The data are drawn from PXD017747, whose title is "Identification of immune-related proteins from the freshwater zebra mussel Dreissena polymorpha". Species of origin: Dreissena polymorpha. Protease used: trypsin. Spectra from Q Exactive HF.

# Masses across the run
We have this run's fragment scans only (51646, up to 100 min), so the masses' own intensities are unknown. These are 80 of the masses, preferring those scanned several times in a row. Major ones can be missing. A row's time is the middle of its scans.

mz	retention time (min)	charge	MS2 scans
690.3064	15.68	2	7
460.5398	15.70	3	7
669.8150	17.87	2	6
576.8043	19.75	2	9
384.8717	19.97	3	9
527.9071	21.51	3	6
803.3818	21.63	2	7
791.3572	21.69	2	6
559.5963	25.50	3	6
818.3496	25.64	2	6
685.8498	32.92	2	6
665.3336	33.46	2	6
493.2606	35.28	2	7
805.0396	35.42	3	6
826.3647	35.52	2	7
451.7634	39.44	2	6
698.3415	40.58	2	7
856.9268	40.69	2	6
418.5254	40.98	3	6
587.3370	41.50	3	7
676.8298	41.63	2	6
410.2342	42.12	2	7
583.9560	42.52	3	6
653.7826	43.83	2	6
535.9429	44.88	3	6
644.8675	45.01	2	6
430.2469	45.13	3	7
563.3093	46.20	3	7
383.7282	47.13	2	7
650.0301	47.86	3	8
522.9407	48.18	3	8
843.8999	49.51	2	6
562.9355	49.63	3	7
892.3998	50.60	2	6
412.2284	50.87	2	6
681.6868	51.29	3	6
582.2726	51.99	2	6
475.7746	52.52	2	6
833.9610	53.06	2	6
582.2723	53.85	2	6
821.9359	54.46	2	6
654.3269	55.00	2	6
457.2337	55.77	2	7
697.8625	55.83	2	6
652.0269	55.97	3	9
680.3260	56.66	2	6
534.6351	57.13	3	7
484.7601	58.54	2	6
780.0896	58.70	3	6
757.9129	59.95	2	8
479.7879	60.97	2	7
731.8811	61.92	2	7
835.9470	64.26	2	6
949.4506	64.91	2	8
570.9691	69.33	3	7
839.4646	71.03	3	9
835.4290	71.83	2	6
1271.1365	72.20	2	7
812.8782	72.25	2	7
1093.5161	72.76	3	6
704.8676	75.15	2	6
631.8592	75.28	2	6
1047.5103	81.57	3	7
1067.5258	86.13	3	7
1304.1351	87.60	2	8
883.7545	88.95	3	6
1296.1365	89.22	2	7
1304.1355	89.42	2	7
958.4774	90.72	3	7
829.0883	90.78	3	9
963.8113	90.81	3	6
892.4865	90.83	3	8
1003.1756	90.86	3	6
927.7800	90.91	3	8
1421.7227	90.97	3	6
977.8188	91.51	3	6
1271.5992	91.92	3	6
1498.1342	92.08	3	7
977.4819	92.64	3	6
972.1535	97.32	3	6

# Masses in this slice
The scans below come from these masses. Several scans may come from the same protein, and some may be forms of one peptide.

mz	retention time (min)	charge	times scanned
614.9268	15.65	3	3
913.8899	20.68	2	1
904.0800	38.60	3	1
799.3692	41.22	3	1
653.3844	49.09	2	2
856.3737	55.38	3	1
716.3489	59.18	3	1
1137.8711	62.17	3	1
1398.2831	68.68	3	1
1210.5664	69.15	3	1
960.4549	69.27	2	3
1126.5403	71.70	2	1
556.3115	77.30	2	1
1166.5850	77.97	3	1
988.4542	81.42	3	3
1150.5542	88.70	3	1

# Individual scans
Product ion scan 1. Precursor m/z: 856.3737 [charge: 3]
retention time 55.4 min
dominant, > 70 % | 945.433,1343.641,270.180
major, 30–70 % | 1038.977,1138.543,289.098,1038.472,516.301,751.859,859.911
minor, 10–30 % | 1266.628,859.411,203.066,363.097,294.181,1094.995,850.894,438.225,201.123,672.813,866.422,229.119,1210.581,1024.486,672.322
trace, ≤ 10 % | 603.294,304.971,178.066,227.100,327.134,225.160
Plausible peptides:
  SDC(cam)QWGDQSPELC(cam)QPFDANRR with an M+1 precursor (good, 90%)
Marked peaks: 945.433 (y16++), 1038.977 (y17++ isotope), 1038.472 (y17++), 516.301 (y4+), 751.859 (y12++), 859.911 (y14++ isotope), 859.411 (y14++), 203.066 (b2+), 363.097 (b3+), 850.894 (y14-NH3++), 438.225 (y7++)

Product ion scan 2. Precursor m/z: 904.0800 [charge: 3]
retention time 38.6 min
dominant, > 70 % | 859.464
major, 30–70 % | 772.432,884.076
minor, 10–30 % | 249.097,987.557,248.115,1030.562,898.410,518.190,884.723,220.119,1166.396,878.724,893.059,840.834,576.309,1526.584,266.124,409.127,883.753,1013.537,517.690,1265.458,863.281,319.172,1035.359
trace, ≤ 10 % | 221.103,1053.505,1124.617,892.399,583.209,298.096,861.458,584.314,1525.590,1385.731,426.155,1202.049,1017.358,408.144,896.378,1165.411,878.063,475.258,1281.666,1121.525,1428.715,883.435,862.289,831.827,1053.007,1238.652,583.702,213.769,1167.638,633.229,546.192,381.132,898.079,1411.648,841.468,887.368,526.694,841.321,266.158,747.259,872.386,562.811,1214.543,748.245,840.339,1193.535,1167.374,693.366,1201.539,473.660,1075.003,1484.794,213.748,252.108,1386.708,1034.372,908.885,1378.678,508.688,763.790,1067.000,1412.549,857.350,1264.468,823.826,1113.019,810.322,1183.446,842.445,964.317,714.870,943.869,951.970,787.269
Plausible peptides: unidentified

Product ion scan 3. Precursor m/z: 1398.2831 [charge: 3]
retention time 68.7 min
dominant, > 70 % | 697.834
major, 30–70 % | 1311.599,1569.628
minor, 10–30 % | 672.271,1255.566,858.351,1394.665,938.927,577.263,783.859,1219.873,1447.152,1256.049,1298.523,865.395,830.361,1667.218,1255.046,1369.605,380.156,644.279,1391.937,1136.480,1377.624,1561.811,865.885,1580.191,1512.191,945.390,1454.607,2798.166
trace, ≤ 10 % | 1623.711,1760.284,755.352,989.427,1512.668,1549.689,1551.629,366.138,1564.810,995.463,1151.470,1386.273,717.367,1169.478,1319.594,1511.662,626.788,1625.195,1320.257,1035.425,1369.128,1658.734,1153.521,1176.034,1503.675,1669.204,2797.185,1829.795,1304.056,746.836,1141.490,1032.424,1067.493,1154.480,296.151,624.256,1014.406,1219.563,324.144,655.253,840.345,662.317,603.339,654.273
Plausible peptides:
  SFGQDHWSSHEGVDIGTGC(cam)GSLFYGDAAVFC(cam)ENTGNRR with an M+2 precursor (firm, 99%)
Marked peaks: 697.834 (y12++), 1311.599 (y24++), 1569.628 (b14+), 672.271 (b6+), 858.351 (b7+), 1394.665 (y12+), 938.927 (y16++), 577.263 (y9++), 783.859 (y14++), 1447.152 (y27++), 1298.523 (b11+), 865.395 (y15++), 830.361 (a7+), 1667.218 (y31++), 1255.046 (y23++), 644.279 (a6+), 1391.937 (p-NH3+++), 1136.480 (y9-NH3+), 1377.624 (y12-NH3+), 1580.191 (y29++), 945.390 (b8+), 1454.607 (b13+), 2798.166 (b26+ isotope), 1623.711 (y30++), 1760.284 (y32++), 755.352 (y13++), 989.427 (y8-NH3+), 1549.689 (y14-NH3+), 1551.629 (b14-H2O+), 995.463 (y17++), 1151.470 (b10-H2O+), 717.367 (y6+), 1169.478 (b10+), 1511.662 (y28++), 626.788 (y10++), 1369.128 (y25++), 1658.734 (y31-NH3++), 1153.521 (y9+), 1176.034 (y21++), 2797.185 (b26+), 1304.056 (b24-H2O++), 746.836 (y13-NH3++), 1141.490 (a10+), 1032.424 (b9+), 1067.493 (y19++), 296.151 (internal HW-CO), 1014.406 (b9-H2O+), 324.144 (internal HW), 655.253 (b6-NH3+), 840.345 (b7-H2O+), 662.317 (y11++), 603.339 (y5+), 654.273 (b6-H2O+)

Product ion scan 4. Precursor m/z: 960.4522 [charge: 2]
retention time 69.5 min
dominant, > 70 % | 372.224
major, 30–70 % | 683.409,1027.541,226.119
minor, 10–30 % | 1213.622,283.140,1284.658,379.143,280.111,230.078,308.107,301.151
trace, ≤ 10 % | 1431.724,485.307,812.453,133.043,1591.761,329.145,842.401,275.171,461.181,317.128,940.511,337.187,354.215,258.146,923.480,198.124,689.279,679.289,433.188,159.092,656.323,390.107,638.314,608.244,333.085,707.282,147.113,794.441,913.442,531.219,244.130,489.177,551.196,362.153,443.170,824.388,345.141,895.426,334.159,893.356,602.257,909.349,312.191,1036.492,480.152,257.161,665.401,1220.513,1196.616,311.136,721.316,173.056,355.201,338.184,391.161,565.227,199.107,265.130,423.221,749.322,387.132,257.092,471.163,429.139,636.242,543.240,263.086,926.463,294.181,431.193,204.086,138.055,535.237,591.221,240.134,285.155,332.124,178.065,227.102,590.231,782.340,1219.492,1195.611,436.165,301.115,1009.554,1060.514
Plausible peptides:
  GDGVC(cam)FAWSQEPTLPQK (firm, 99%)
Marked peaks: 372.224 (y3+), 683.409 (y6+), 1027.541 (y9+), 226.119 (internal PQ), 1213.622 (y10+), 1284.658 (y11+), 379.143 (internal C(cam)FA), 280.111 (internal C(cam)F-CO), 230.078 (b3+), 308.107 (internal C(cam)F), 301.151 (a4+), 1431.724 (y12+), 485.307 (y4+), 812.453 (y7+), 133.043 (Imm-C(cam)), 1591.761 (y13+), 329.145 (b4+), 275.171 (y2+), 461.181 (a5+), 317.128 (internal GVC(cam)), 940.511 (y8+), 354.215 (y3-H2O+), 258.146 (y2-NH3+), 923.480 (y8-NH3+), 198.124 (internal PQ-CO), 689.279 (b7-H2O+), 679.289 (a7+), 159.092 (Imm-W), 707.282 (b7+), 147.113 (y1+), 794.441 (y7-H2O+), 531.219 (internal WSQE), 489.177 (b5+), 345.141 (internal SQE), 893.356 (b8+), 312.191 (internal PTL), 257.161 (y2-H2O+), 665.401 (y6-H2O+), 311.136 (b4-H2O+), 173.056 (b2+), 355.201 (y3-NH3+), 565.227 (internal C(cam)FAW), 199.107 (internal PT), 471.163 (b5-H2O+), 636.242 (b6+), 294.181 (internal PTL-H2O), 227.102 (internal EP), 1219.492 (b11-H2O+), 1195.611 (y10-H2O+)

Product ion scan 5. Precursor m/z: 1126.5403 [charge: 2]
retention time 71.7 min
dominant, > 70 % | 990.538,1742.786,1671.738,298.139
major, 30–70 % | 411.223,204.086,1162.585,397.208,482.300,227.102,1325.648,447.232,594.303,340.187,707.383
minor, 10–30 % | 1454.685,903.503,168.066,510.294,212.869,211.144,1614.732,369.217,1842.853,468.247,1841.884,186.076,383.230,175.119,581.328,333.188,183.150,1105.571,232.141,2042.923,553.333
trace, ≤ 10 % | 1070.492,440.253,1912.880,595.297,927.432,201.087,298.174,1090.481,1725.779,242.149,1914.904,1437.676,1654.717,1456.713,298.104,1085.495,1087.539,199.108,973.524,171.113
Plausible peptides:
  LPEAVAGC(cam)EYGDSPVLFNTGR (firm, 99%)
Marked peaks: 990.538 (y9+), 1742.786 (y16+), 1671.738 (y15+), 298.139 (internal PEA), 411.223 (b4+), 1162.585 (y11+), 397.208 (internal PEAV), 482.300 (a5+), 227.102 (internal PE), 1325.648 (y12+), 447.232 (y4+), 594.303 (y5+), 340.187 (b3+), 707.383 (y6+), 1454.685 (y13+), 903.503 (y8+), 510.294 (b5+), 211.144 (b2+), 1614.732 (y14+), 468.247 (internal PEAVA), 383.230 (a4+), 175.119 (y1+), 581.328 (b6+), 333.188 (y3+), 183.150 (a2+), 1105.571 (y10+), 232.141 (y2+), 553.333 (a6+), 1912.880 (y18+), 927.432 (b9+), 201.087 (internal EA), 1090.481 (b10+), 1725.779 (y16-NH3+), 242.149 (internal AVA), 1437.676 (y13-NH3+), 1654.717 (y15-NH3+), 1087.539 (y10-H2O+), 199.108 (internal PE-CO), 973.524 (y9-NH3+), 171.113 (internal AV)

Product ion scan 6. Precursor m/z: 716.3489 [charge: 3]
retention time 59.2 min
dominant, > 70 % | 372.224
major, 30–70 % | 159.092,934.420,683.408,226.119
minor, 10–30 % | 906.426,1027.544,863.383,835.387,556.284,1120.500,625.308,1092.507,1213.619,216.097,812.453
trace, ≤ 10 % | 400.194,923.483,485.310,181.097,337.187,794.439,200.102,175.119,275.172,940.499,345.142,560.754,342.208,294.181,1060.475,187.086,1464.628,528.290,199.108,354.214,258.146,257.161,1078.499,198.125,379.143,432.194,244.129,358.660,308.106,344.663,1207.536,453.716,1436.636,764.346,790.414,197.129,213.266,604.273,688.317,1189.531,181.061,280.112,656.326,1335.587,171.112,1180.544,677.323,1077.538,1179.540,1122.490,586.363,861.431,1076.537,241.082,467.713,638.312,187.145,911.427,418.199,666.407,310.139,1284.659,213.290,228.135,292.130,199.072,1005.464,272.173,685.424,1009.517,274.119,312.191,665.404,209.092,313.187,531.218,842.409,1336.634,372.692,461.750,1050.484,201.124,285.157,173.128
Against scan 4, the neutral mass is about 227.14 Da heavier. Shared peaks include scan 4's y2+, y3+, y4+, y6+, y7+, y9+, y10+ and y11+. Moved by the same mass: scan 4's b2+ to 400.194 (b4+ here), b4+ to 556.284 (b6+ here), b6+ to 863.383 (b8+ here), b7+ to 934.420 (b9+ here), b8+ to 1120.500 (b10+ here).
Plausible peptides:
  ARGDGVC(cam)FAWSQEPTLPQK (firm, 99%)
Marked peaks: 372.224 (y3+), 159.092 (Imm-W), 934.420 (b9+), 683.408 (y6+), 226.119 (internal PQ), 906.426 (a9+), 1027.544 (y9+), 863.383 (b8+), 835.387 (a8+), 556.284 (b6+), 1120.500 (b10+), 1092.507 (a10+), 1213.619 (y10+), 216.097 (internal SQ), 812.453 (y7+), 400.194 (b4+), 923.483 (y8-NH3+), 485.310 (y4+), 181.097 (internal PT-H2O), 794.439 (y7-H2O+), 275.172 (y2+), 345.142 (internal SQE), 560.754 (b10++), 342.208 (y6++), 294.181 (internal PTL-H2O), 1464.628 (b13+), 528.290 (a6+), 199.108 (internal PT), 354.214 (y3-H2O+), 258.146 (y2-NH3+), 257.161 (y2-H2O+), 198.125 (internal PQ-CO), 379.143 (internal C(cam)FA), 432.194 (b8++), 358.660 (b7++), 308.106 (internal C(cam)F), 1207.536 (b11+), 1436.636 (a13+), 604.273 (b11++), 1189.531 (b11-H2O+), 280.112 (internal C(cam)F-CO), 1335.587 (b12+), 171.112 (internal PT-CO), 1179.540 (a11+), 467.713 (b9++), 1284.659 (y11+), 274.119 (internal WS), 312.191 (internal PTL), 665.404 (y6-H2O+), 531.218 (internal WSQE), 461.750 (y8-H2O++)

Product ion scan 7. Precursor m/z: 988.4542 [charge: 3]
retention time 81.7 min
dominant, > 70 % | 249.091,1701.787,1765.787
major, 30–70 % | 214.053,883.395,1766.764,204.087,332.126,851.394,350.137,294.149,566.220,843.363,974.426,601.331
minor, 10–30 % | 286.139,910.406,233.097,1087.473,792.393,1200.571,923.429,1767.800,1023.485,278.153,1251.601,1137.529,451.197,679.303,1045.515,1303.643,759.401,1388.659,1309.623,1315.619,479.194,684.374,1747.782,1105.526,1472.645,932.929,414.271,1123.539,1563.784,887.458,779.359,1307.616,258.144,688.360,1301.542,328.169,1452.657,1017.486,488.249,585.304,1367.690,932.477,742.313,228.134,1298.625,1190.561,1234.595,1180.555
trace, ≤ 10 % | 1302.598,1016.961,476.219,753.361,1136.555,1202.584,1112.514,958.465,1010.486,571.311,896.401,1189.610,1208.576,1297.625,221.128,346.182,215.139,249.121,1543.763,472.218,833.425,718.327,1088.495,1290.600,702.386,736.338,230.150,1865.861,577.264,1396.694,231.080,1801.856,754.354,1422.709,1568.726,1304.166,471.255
Plausible peptides: no reliable match

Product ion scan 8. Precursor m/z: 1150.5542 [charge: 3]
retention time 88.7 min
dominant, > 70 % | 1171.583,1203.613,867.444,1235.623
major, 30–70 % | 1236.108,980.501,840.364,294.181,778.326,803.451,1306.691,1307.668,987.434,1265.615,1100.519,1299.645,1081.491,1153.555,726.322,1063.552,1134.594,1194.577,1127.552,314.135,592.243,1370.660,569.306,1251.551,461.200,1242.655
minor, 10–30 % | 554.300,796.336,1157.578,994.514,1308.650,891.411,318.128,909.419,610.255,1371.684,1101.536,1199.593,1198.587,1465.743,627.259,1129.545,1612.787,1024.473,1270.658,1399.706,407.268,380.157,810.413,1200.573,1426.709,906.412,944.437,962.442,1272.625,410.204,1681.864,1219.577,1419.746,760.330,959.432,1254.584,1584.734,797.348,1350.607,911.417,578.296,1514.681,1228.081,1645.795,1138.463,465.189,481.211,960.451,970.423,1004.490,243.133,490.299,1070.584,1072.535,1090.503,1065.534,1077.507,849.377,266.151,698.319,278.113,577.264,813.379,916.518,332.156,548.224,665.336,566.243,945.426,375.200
Plausible peptides:
  ETTFMWIAPPAGSGC(cam)VNFLATAM(ox)LGQQM(ox)LFK (good, 90%)
Marked peaks: 867.444 (y7+), 1235.623 (y23++), 294.181 (y2+), 778.326 (b6-H2O+), 1306.691 (y12-CH4SO+), 1299.645 (y11+), 1134.594 (y10-CH4SO+), 1127.552 (y9+), 314.135 (b3-H2O+), 592.243 (b5-H2O+), 1370.660 (y12+), 461.200 (b4-H2O+), 554.300 (y4+), 796.336 (b6+), 891.411 (b7-H2O+), 909.419 (b7+), 610.255 (b5+), 1198.587 (y10+), 1465.743 (y13-H2O+), 1129.545 (y21-H2O++), 407.268 (y3+), 810.413 (y6+), 962.442 (b8-H2O+), 410.204 (internal PPAGS), 481.211 (internal TTFM), 490.299 (y4-CH4SO+), 1065.534 (y19-H2O++), 1077.507 (b9+), 266.151 (internal APP), 665.336 (y5-NH3+), 566.243 (internal TFMW), 375.200 (internal NFL)

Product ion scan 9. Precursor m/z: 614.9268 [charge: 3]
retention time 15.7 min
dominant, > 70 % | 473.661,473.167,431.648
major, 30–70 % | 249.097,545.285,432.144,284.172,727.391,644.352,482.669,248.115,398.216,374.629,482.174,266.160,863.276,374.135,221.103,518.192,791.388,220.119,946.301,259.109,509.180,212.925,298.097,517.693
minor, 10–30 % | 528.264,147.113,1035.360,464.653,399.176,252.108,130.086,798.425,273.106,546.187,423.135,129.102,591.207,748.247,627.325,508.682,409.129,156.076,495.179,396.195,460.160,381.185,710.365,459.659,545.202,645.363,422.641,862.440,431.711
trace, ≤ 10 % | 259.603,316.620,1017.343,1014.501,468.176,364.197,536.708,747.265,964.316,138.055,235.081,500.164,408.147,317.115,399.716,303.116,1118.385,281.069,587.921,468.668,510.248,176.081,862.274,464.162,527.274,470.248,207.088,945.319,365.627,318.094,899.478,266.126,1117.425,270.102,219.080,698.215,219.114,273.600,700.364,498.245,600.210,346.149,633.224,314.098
Plausible peptides:
  QHC(cam)HSDDTAM(ox)VFNHK (firm, 99%)
Marked peaks: 431.648 (b7-H2O++), 249.097 (b2-NH3+), 545.285 (y4+), 432.144 (b7-NH3++), 284.172 (y2+), 727.391 (y6-CH4SO+), 644.352 (y5+), 482.669 (b8-NH3++), 248.115 (b2-H2O+), 398.216 (y3+), 374.629 (b6-NH3++), 482.174 (b8-H2O++), 266.160 (y2-H2O+), 863.276 (b7-NH3+), 374.135 (b6-H2O++), 518.192 (b9-NH3++), 791.388 (y6+), 298.097 (internal HC(cam)), 517.693 (b9-H2O++), 528.264 (y4-NH3+), 147.113 (y1+), 1035.360 (b9-NH3+), 399.176 (internal FNH), 252.108 (internal NH), 130.086 (y1-NH3+), 798.425 (y7-CH4SO+), 273.106 (b4-H2O++), 546.187 (b4-NH3+), 129.102 (y1-H2O+), 591.207 (b10-H2O++), 748.247 (b6-NH3+), 627.325 (y5-NH3+), 409.129 (b3-NH3+), 396.195 (y6++), 381.185 (y3-NH3+), 545.202 (b4-H2O+), 862.440 (y7+), 431.711 (y7++), 316.620 (b5-H2O++), 1014.501 (y9-CH4SO+), 364.197 (y6-CH4SO++), 747.265 (b6-H2O+), 964.316 (b8-NH3+), 408.147 (b3-H2O+), 317.115 (b5-NH3++), 399.716 (y7-CH4SO++), 862.274 (b7-H2O+), 527.274 (y4-H2O+), 318.094 (internal SDD), 899.478 (y8-CH4SO+), 266.126 (b2+), 270.102 (internal HC(cam)-CO), 219.080 (internal AM(ox)), 273.600 (b4-NH3++), 498.245 (internal VFNH), 600.210 (b10++), 633.224 (b5-NH3+)

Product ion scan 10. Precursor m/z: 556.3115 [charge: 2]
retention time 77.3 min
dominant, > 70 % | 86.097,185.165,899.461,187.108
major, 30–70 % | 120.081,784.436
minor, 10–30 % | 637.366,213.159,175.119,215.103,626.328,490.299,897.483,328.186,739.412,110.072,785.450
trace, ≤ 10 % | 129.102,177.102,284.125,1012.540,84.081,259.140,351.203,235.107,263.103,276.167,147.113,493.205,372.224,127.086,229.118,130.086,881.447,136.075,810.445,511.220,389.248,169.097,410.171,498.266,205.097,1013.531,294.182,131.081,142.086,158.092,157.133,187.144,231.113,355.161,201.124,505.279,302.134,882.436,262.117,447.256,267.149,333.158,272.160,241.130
Plausible peptides:
  VIDFFTITR (firm, 99%)
Marked peaks: 86.097 (Imm-L/I), 185.165 (a2+), 899.461 (y7+), 120.081 (Imm-F), 784.436 (y6+), 637.366 (y5+), 213.159 (b2+), 175.119 (y1+), 490.299 (y4+), 328.186 (b3+), 1012.540 (y8+), 259.140 (y2-NH3+), 235.107 (internal DF-CO), 263.103 (internal DF), 276.167 (y2+), 372.224 (y3-NH3+), 229.118 (internal ID), 881.447 (y7-H2O+), 511.220 (internal DFFT), 389.248 (y3+), 410.171 (internal DFF), 498.266 (y8-NH3++), 158.092 (y1-NH3+), 201.124 (internal ID-CO), 882.436 (y7-NH3+)

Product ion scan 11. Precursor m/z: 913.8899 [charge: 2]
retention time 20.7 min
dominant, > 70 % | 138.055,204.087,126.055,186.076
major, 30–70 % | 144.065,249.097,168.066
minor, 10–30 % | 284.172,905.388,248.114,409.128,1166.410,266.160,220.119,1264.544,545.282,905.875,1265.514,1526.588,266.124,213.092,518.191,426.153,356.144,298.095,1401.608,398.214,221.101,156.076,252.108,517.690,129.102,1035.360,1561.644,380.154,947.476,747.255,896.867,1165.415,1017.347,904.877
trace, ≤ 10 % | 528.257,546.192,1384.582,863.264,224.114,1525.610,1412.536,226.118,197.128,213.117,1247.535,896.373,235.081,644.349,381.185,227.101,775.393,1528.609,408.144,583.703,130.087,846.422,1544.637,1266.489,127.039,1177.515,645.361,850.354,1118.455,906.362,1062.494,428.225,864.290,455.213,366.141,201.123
Against scan 9, this peptide measures about 15.99 Da lighter. Shared peaks include that scan's b2+, y2+, y3+, y4+ and y5+. Shifted by that mass: scan 9's y6+ to 775.393.
Plausible peptides:
  QHC(cam)HSDDTAMVFNHK (firm, 99%)
Marked peaks: 249.097 (b2-NH3+), 284.172 (y2+), 905.388 (p-NH3++), 248.114 (b2-H2O+), 409.128 (b3-NH3+), 1166.410 (b10-NH3+), 266.160 (y2-H2O+), 1264.544 (y11+), 545.282 (y4+), 1526.588 (b13-NH3+), 266.124 (b2+), 518.191 (b9-NH3++), 426.153 (b3+), 1401.608 (y12+), 398.214 (y3+), 517.690 (b9-H2O++), 129.102 (y1-H2O+), 1035.360 (b9-NH3+), 1561.644 (y13+), 947.476 (y8+), 747.255 (b6-H2O+), 1165.415 (b10-H2O+), 904.877 (p-H2O++), 528.257 (y4-NH3+), 546.192 (b4-NH3+), 1384.582 (y12-NH3+), 863.264 (b7-NH3+), 1525.610 (b13-H2O+), 1412.536 (b12-NH3+), 1247.535 (y11-NH3+), 644.349 (y5+), 381.185 (y3-NH3+), 775.393 (y6+), 408.144 (b3-H2O+), 583.703 (b10-NH3++), 130.087 (y1-NH3+), 846.422 (y7+), 1544.637 (y13-NH3+), 1177.515 (y10+), 1062.494 (y9+)

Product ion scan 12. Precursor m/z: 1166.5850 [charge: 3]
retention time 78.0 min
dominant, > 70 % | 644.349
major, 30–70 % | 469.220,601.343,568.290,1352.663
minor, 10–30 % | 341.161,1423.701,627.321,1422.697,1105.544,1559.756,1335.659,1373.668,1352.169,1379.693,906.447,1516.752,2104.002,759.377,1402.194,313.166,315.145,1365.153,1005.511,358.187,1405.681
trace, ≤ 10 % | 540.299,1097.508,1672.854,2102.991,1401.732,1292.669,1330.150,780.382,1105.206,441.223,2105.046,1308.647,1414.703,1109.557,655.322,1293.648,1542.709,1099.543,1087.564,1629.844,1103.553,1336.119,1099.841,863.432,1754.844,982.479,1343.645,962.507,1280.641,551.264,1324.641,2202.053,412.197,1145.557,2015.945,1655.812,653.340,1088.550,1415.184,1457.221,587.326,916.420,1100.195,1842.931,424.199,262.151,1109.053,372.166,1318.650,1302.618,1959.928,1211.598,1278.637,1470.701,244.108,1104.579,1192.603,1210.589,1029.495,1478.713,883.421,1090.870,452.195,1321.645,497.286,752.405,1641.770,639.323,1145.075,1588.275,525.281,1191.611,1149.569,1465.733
Plausible peptides:
  ALPGWQVSGGNVDLTC(cam)GIIHSGSSVVFDGPGK(carb)SR (good, 90%)
Marked peaks: 644.349 (y6+), 469.220 (internal PGWQ), 568.290 (internal PGWQV), 341.161 (internal PGW), 1423.701 (y14+ isotope), 627.321 (y6-NH3+), 1422.697 (y14+), 1105.544 (y32+++ isotope), 1559.756 (y15+), 1335.659 (y13+), 1373.668 (y27++), 906.447 (y8+), 2104.002 (y20+), 759.377 (y7+), 1365.153 (y27-NH3++), 1005.511 (y9+), 1405.681 (y14-NH3+), 1672.854 (y16+), 1330.150 (y26++), 780.382 (y15++), 1105.206 (y32+++), 1414.703 (y28-NH3++), 1109.557 (y21++ isotope), 655.322 (internal PGWQVS), 1542.709 (y15-NH3+), 1087.564 (y10-NH3+), 2202.053 (b22-H2O+), 1145.557 (b23-NH3++), 653.340 (b6+), 587.326 (y5+), 1842.931 (y18+), 262.151 (y2+), 1109.053 (y21++), 372.166 (internal GWQ), 1318.650 (y13-NH3+), 1278.637 (y12+), 1104.579 (y10+), 1478.713 (b15-NH3+), 1321.645 (y26-NH3++), 497.286 (a5+), 752.405 (b7+), 1145.075 (b23-H2O++), 525.281 (b5+), 1191.611 (y11+), 1149.569 (b12-NH3+)

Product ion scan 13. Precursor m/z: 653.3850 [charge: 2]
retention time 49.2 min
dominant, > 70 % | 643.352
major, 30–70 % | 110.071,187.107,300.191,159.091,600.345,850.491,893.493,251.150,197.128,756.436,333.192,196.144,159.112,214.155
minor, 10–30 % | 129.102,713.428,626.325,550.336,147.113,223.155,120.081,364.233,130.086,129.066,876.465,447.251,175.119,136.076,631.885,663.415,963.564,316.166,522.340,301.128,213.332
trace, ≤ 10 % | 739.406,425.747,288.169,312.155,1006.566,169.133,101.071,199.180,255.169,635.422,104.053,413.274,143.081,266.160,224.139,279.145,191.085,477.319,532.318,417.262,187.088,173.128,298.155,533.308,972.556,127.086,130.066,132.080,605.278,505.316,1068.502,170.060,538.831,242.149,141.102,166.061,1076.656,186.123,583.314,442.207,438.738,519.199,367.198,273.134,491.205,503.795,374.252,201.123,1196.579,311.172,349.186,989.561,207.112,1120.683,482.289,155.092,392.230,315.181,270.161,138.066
Plausible peptides:
  SVLIHLPEK(carb)AR (good, 90%)
Marked peaks: 643.352 (y5+), 110.071 (Imm-H), 187.107 (b2+), 300.191 (b3+), 893.493 (y7+), 251.150 (internal IH), 756.436 (y6+), 159.112 (a2+), 626.325 (y5-NH3+), 550.336 (b5+), 223.155 (internal IH-CO), 364.233 (internal LIH), 876.465 (y7-NH3+), 447.251 (y7++), 175.119 (y1+), 663.415 (b6+), 522.340 (a5+), 739.406 (y6-NH3+), 635.422 (a6+), 413.274 (b4+), 477.319 (internal LIHL), 532.318 (b5-H2O+), 438.738 (y7-NH3++), 503.795 (y8++), 989.561 (y8-NH3+)

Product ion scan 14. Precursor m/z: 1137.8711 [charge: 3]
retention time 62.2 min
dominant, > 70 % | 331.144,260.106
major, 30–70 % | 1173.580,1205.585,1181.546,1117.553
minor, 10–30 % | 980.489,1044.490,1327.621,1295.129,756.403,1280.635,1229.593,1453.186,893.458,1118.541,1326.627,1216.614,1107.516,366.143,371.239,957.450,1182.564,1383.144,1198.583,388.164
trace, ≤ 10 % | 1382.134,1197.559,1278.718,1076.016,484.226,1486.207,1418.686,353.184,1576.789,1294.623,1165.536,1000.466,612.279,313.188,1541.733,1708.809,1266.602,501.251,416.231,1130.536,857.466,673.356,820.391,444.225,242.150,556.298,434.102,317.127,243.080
Plausible peptides:
  MQALGMQGGQPVSQNLMC(cam)SIVHSHM(ox)SQSPVR (good, 90%)
Marked peaks: 331.144 (b3+), 260.106 (b2+), 1173.580 (y21-CH4SO++), 1205.585 (y21++), 1181.546 (y10+), 1117.553 (y10-CH4SO+), 980.489 (y9-CH4SO+), 1044.490 (y9+), 1295.129 (y24-CH4SO++ isotope), 756.403 (y7-CH4SO+), 1280.635 (y11+), 893.458 (y8-CH4SO+), 1326.627 (y24++), 1216.614 (y11-CH4SO+), 1107.516 (y19++), 371.239 (y3+), 957.450 (y8+), 1198.583 (b12+), 1382.134 (y25-NH3++), 484.226 (b5-NH3+), 1294.623 (y24-CH4SO++), 313.188 (internal QAL), 501.251 (b5+), 416.231 (a4+), 673.356 (y6+), 820.391 (y7+), 444.225 (b4+), 242.150 (internal ALG), 317.127 (internal GMQ), 243.080 (b2-NH3+)

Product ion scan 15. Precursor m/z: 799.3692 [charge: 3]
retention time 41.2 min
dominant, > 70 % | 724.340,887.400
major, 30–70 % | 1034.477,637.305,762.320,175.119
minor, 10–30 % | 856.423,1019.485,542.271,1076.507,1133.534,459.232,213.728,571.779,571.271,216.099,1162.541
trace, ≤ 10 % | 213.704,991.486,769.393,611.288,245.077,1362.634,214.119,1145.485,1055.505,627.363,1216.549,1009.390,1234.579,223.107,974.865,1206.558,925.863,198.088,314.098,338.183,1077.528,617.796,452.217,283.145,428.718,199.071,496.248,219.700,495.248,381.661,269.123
Plausible peptides:
  SQSRPVNSYGGTQFYSGGANYR (firm, 99%)
Marked peaks: 724.340 (y7+), 887.400 (y8+), 1034.477 (y9+), 637.305 (y6+), 762.320 (y14-NH3++), 175.119 (y1+), 856.423 (b8+), 1019.485 (b9+), 1076.507 (b10+), 1133.534 (b11+), 459.232 (b4+), 216.099 (b2+), 1162.541 (y10+), 769.393 (b7+), 1362.634 (b13+), 214.119 (internal VN), 1145.485 (y10-NH3+), 1216.549 (b12-H2O+), 1234.579 (b12+), 198.088 (b2-H2O+), 338.183 (y2+), 617.796 (b12++), 452.217 (y3+), 428.718 (b8++), 199.071 (b2-NH3+)

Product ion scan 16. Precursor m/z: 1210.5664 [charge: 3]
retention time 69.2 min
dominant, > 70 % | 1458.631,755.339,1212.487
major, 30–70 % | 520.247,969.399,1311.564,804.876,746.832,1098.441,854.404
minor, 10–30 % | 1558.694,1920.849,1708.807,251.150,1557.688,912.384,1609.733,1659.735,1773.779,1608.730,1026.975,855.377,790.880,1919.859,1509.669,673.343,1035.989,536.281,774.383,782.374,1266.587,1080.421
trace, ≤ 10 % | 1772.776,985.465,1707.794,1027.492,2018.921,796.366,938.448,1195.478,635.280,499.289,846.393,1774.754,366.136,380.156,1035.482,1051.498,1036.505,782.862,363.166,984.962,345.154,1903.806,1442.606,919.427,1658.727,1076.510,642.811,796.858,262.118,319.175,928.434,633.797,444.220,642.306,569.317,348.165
Plausible peptides: none found

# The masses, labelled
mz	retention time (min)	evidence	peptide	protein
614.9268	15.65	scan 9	QHC(cam)HSDDTAM(ox)VFNHK	Reelin (A0A9D4RW06)
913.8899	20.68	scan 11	QHC(cam)HSDDTAMVFNHK	Reelin (A0A9D4RW06)
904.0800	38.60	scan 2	not assigned	-
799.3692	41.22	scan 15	SQSRPVNSYGGTQFYSGGANYR	Uncharacterized protein (A0A9D4MH27)
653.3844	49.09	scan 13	SVLIHLPEK(carb)AR	Reelin (A0A9D4RW06)
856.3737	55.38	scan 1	SDC(cam)QWGDQSPELC(cam)QPFDANRR with an M+1 precursor	Uncharacterized protein (A0A9D4MH27)
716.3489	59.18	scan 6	ARGDGVC(cam)FAWSQEPTLPQK	Reelin (A0A9D4RW06)
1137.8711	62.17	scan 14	MQALGMQGGQPVSQNLMC(cam)SIVHSHM(ox)SQSPVR	Reelin (A0A9D4RW06)
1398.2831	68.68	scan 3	SFGQDHWSSHEGVDIGTGC(cam)GSLFYGDAAVFC(cam)ENTGNRR with an M+2 precursor	Reelin (A0A9D4RW06)
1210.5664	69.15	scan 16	not assigned	-
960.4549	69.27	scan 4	GDGVC(cam)FAWSQEPTLPQK	Reelin (A0A9D4RW06)
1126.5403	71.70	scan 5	LPEAVAGC(cam)EYGDSPVLFNTGR	Uncharacterized protein (A0A9D4MH27)
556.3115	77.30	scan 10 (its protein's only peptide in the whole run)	VIDFFTITR	Lethal giant larvae homologue 2 domain-containing protein (A0A9D4RMQ0) (rests on one peptide)
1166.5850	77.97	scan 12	ALPGWQVSGGNVDLTC(cam)GIIHSGSSVVFDGPGK(carb)SR	Reelin (A0A9D4RW06)
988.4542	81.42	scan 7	not assigned	-
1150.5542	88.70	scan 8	ETTFMWIAPPAGSGC(cam)VNFLATAM(ox)LGQQM(ox)LFK	Reelin (A0A9D4RW06)

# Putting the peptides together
- Scans 1, 5 and 15: 3 peptides of Uncharacterized protein (DPMN_001314, A0A9D4MH27). These scans cover residues 379-400, 552-572 and 597-617 of its 657 residues.
- Scans 3, 4, 6, 8, 9, 11, 12, 13 and 14: 8 peptides of Reelin (DPMN_004902, A0A9D4RW06). These scans cover residues 96-157, 198-235, 296-323, 491-505 and 537-570 of its 1178 residues.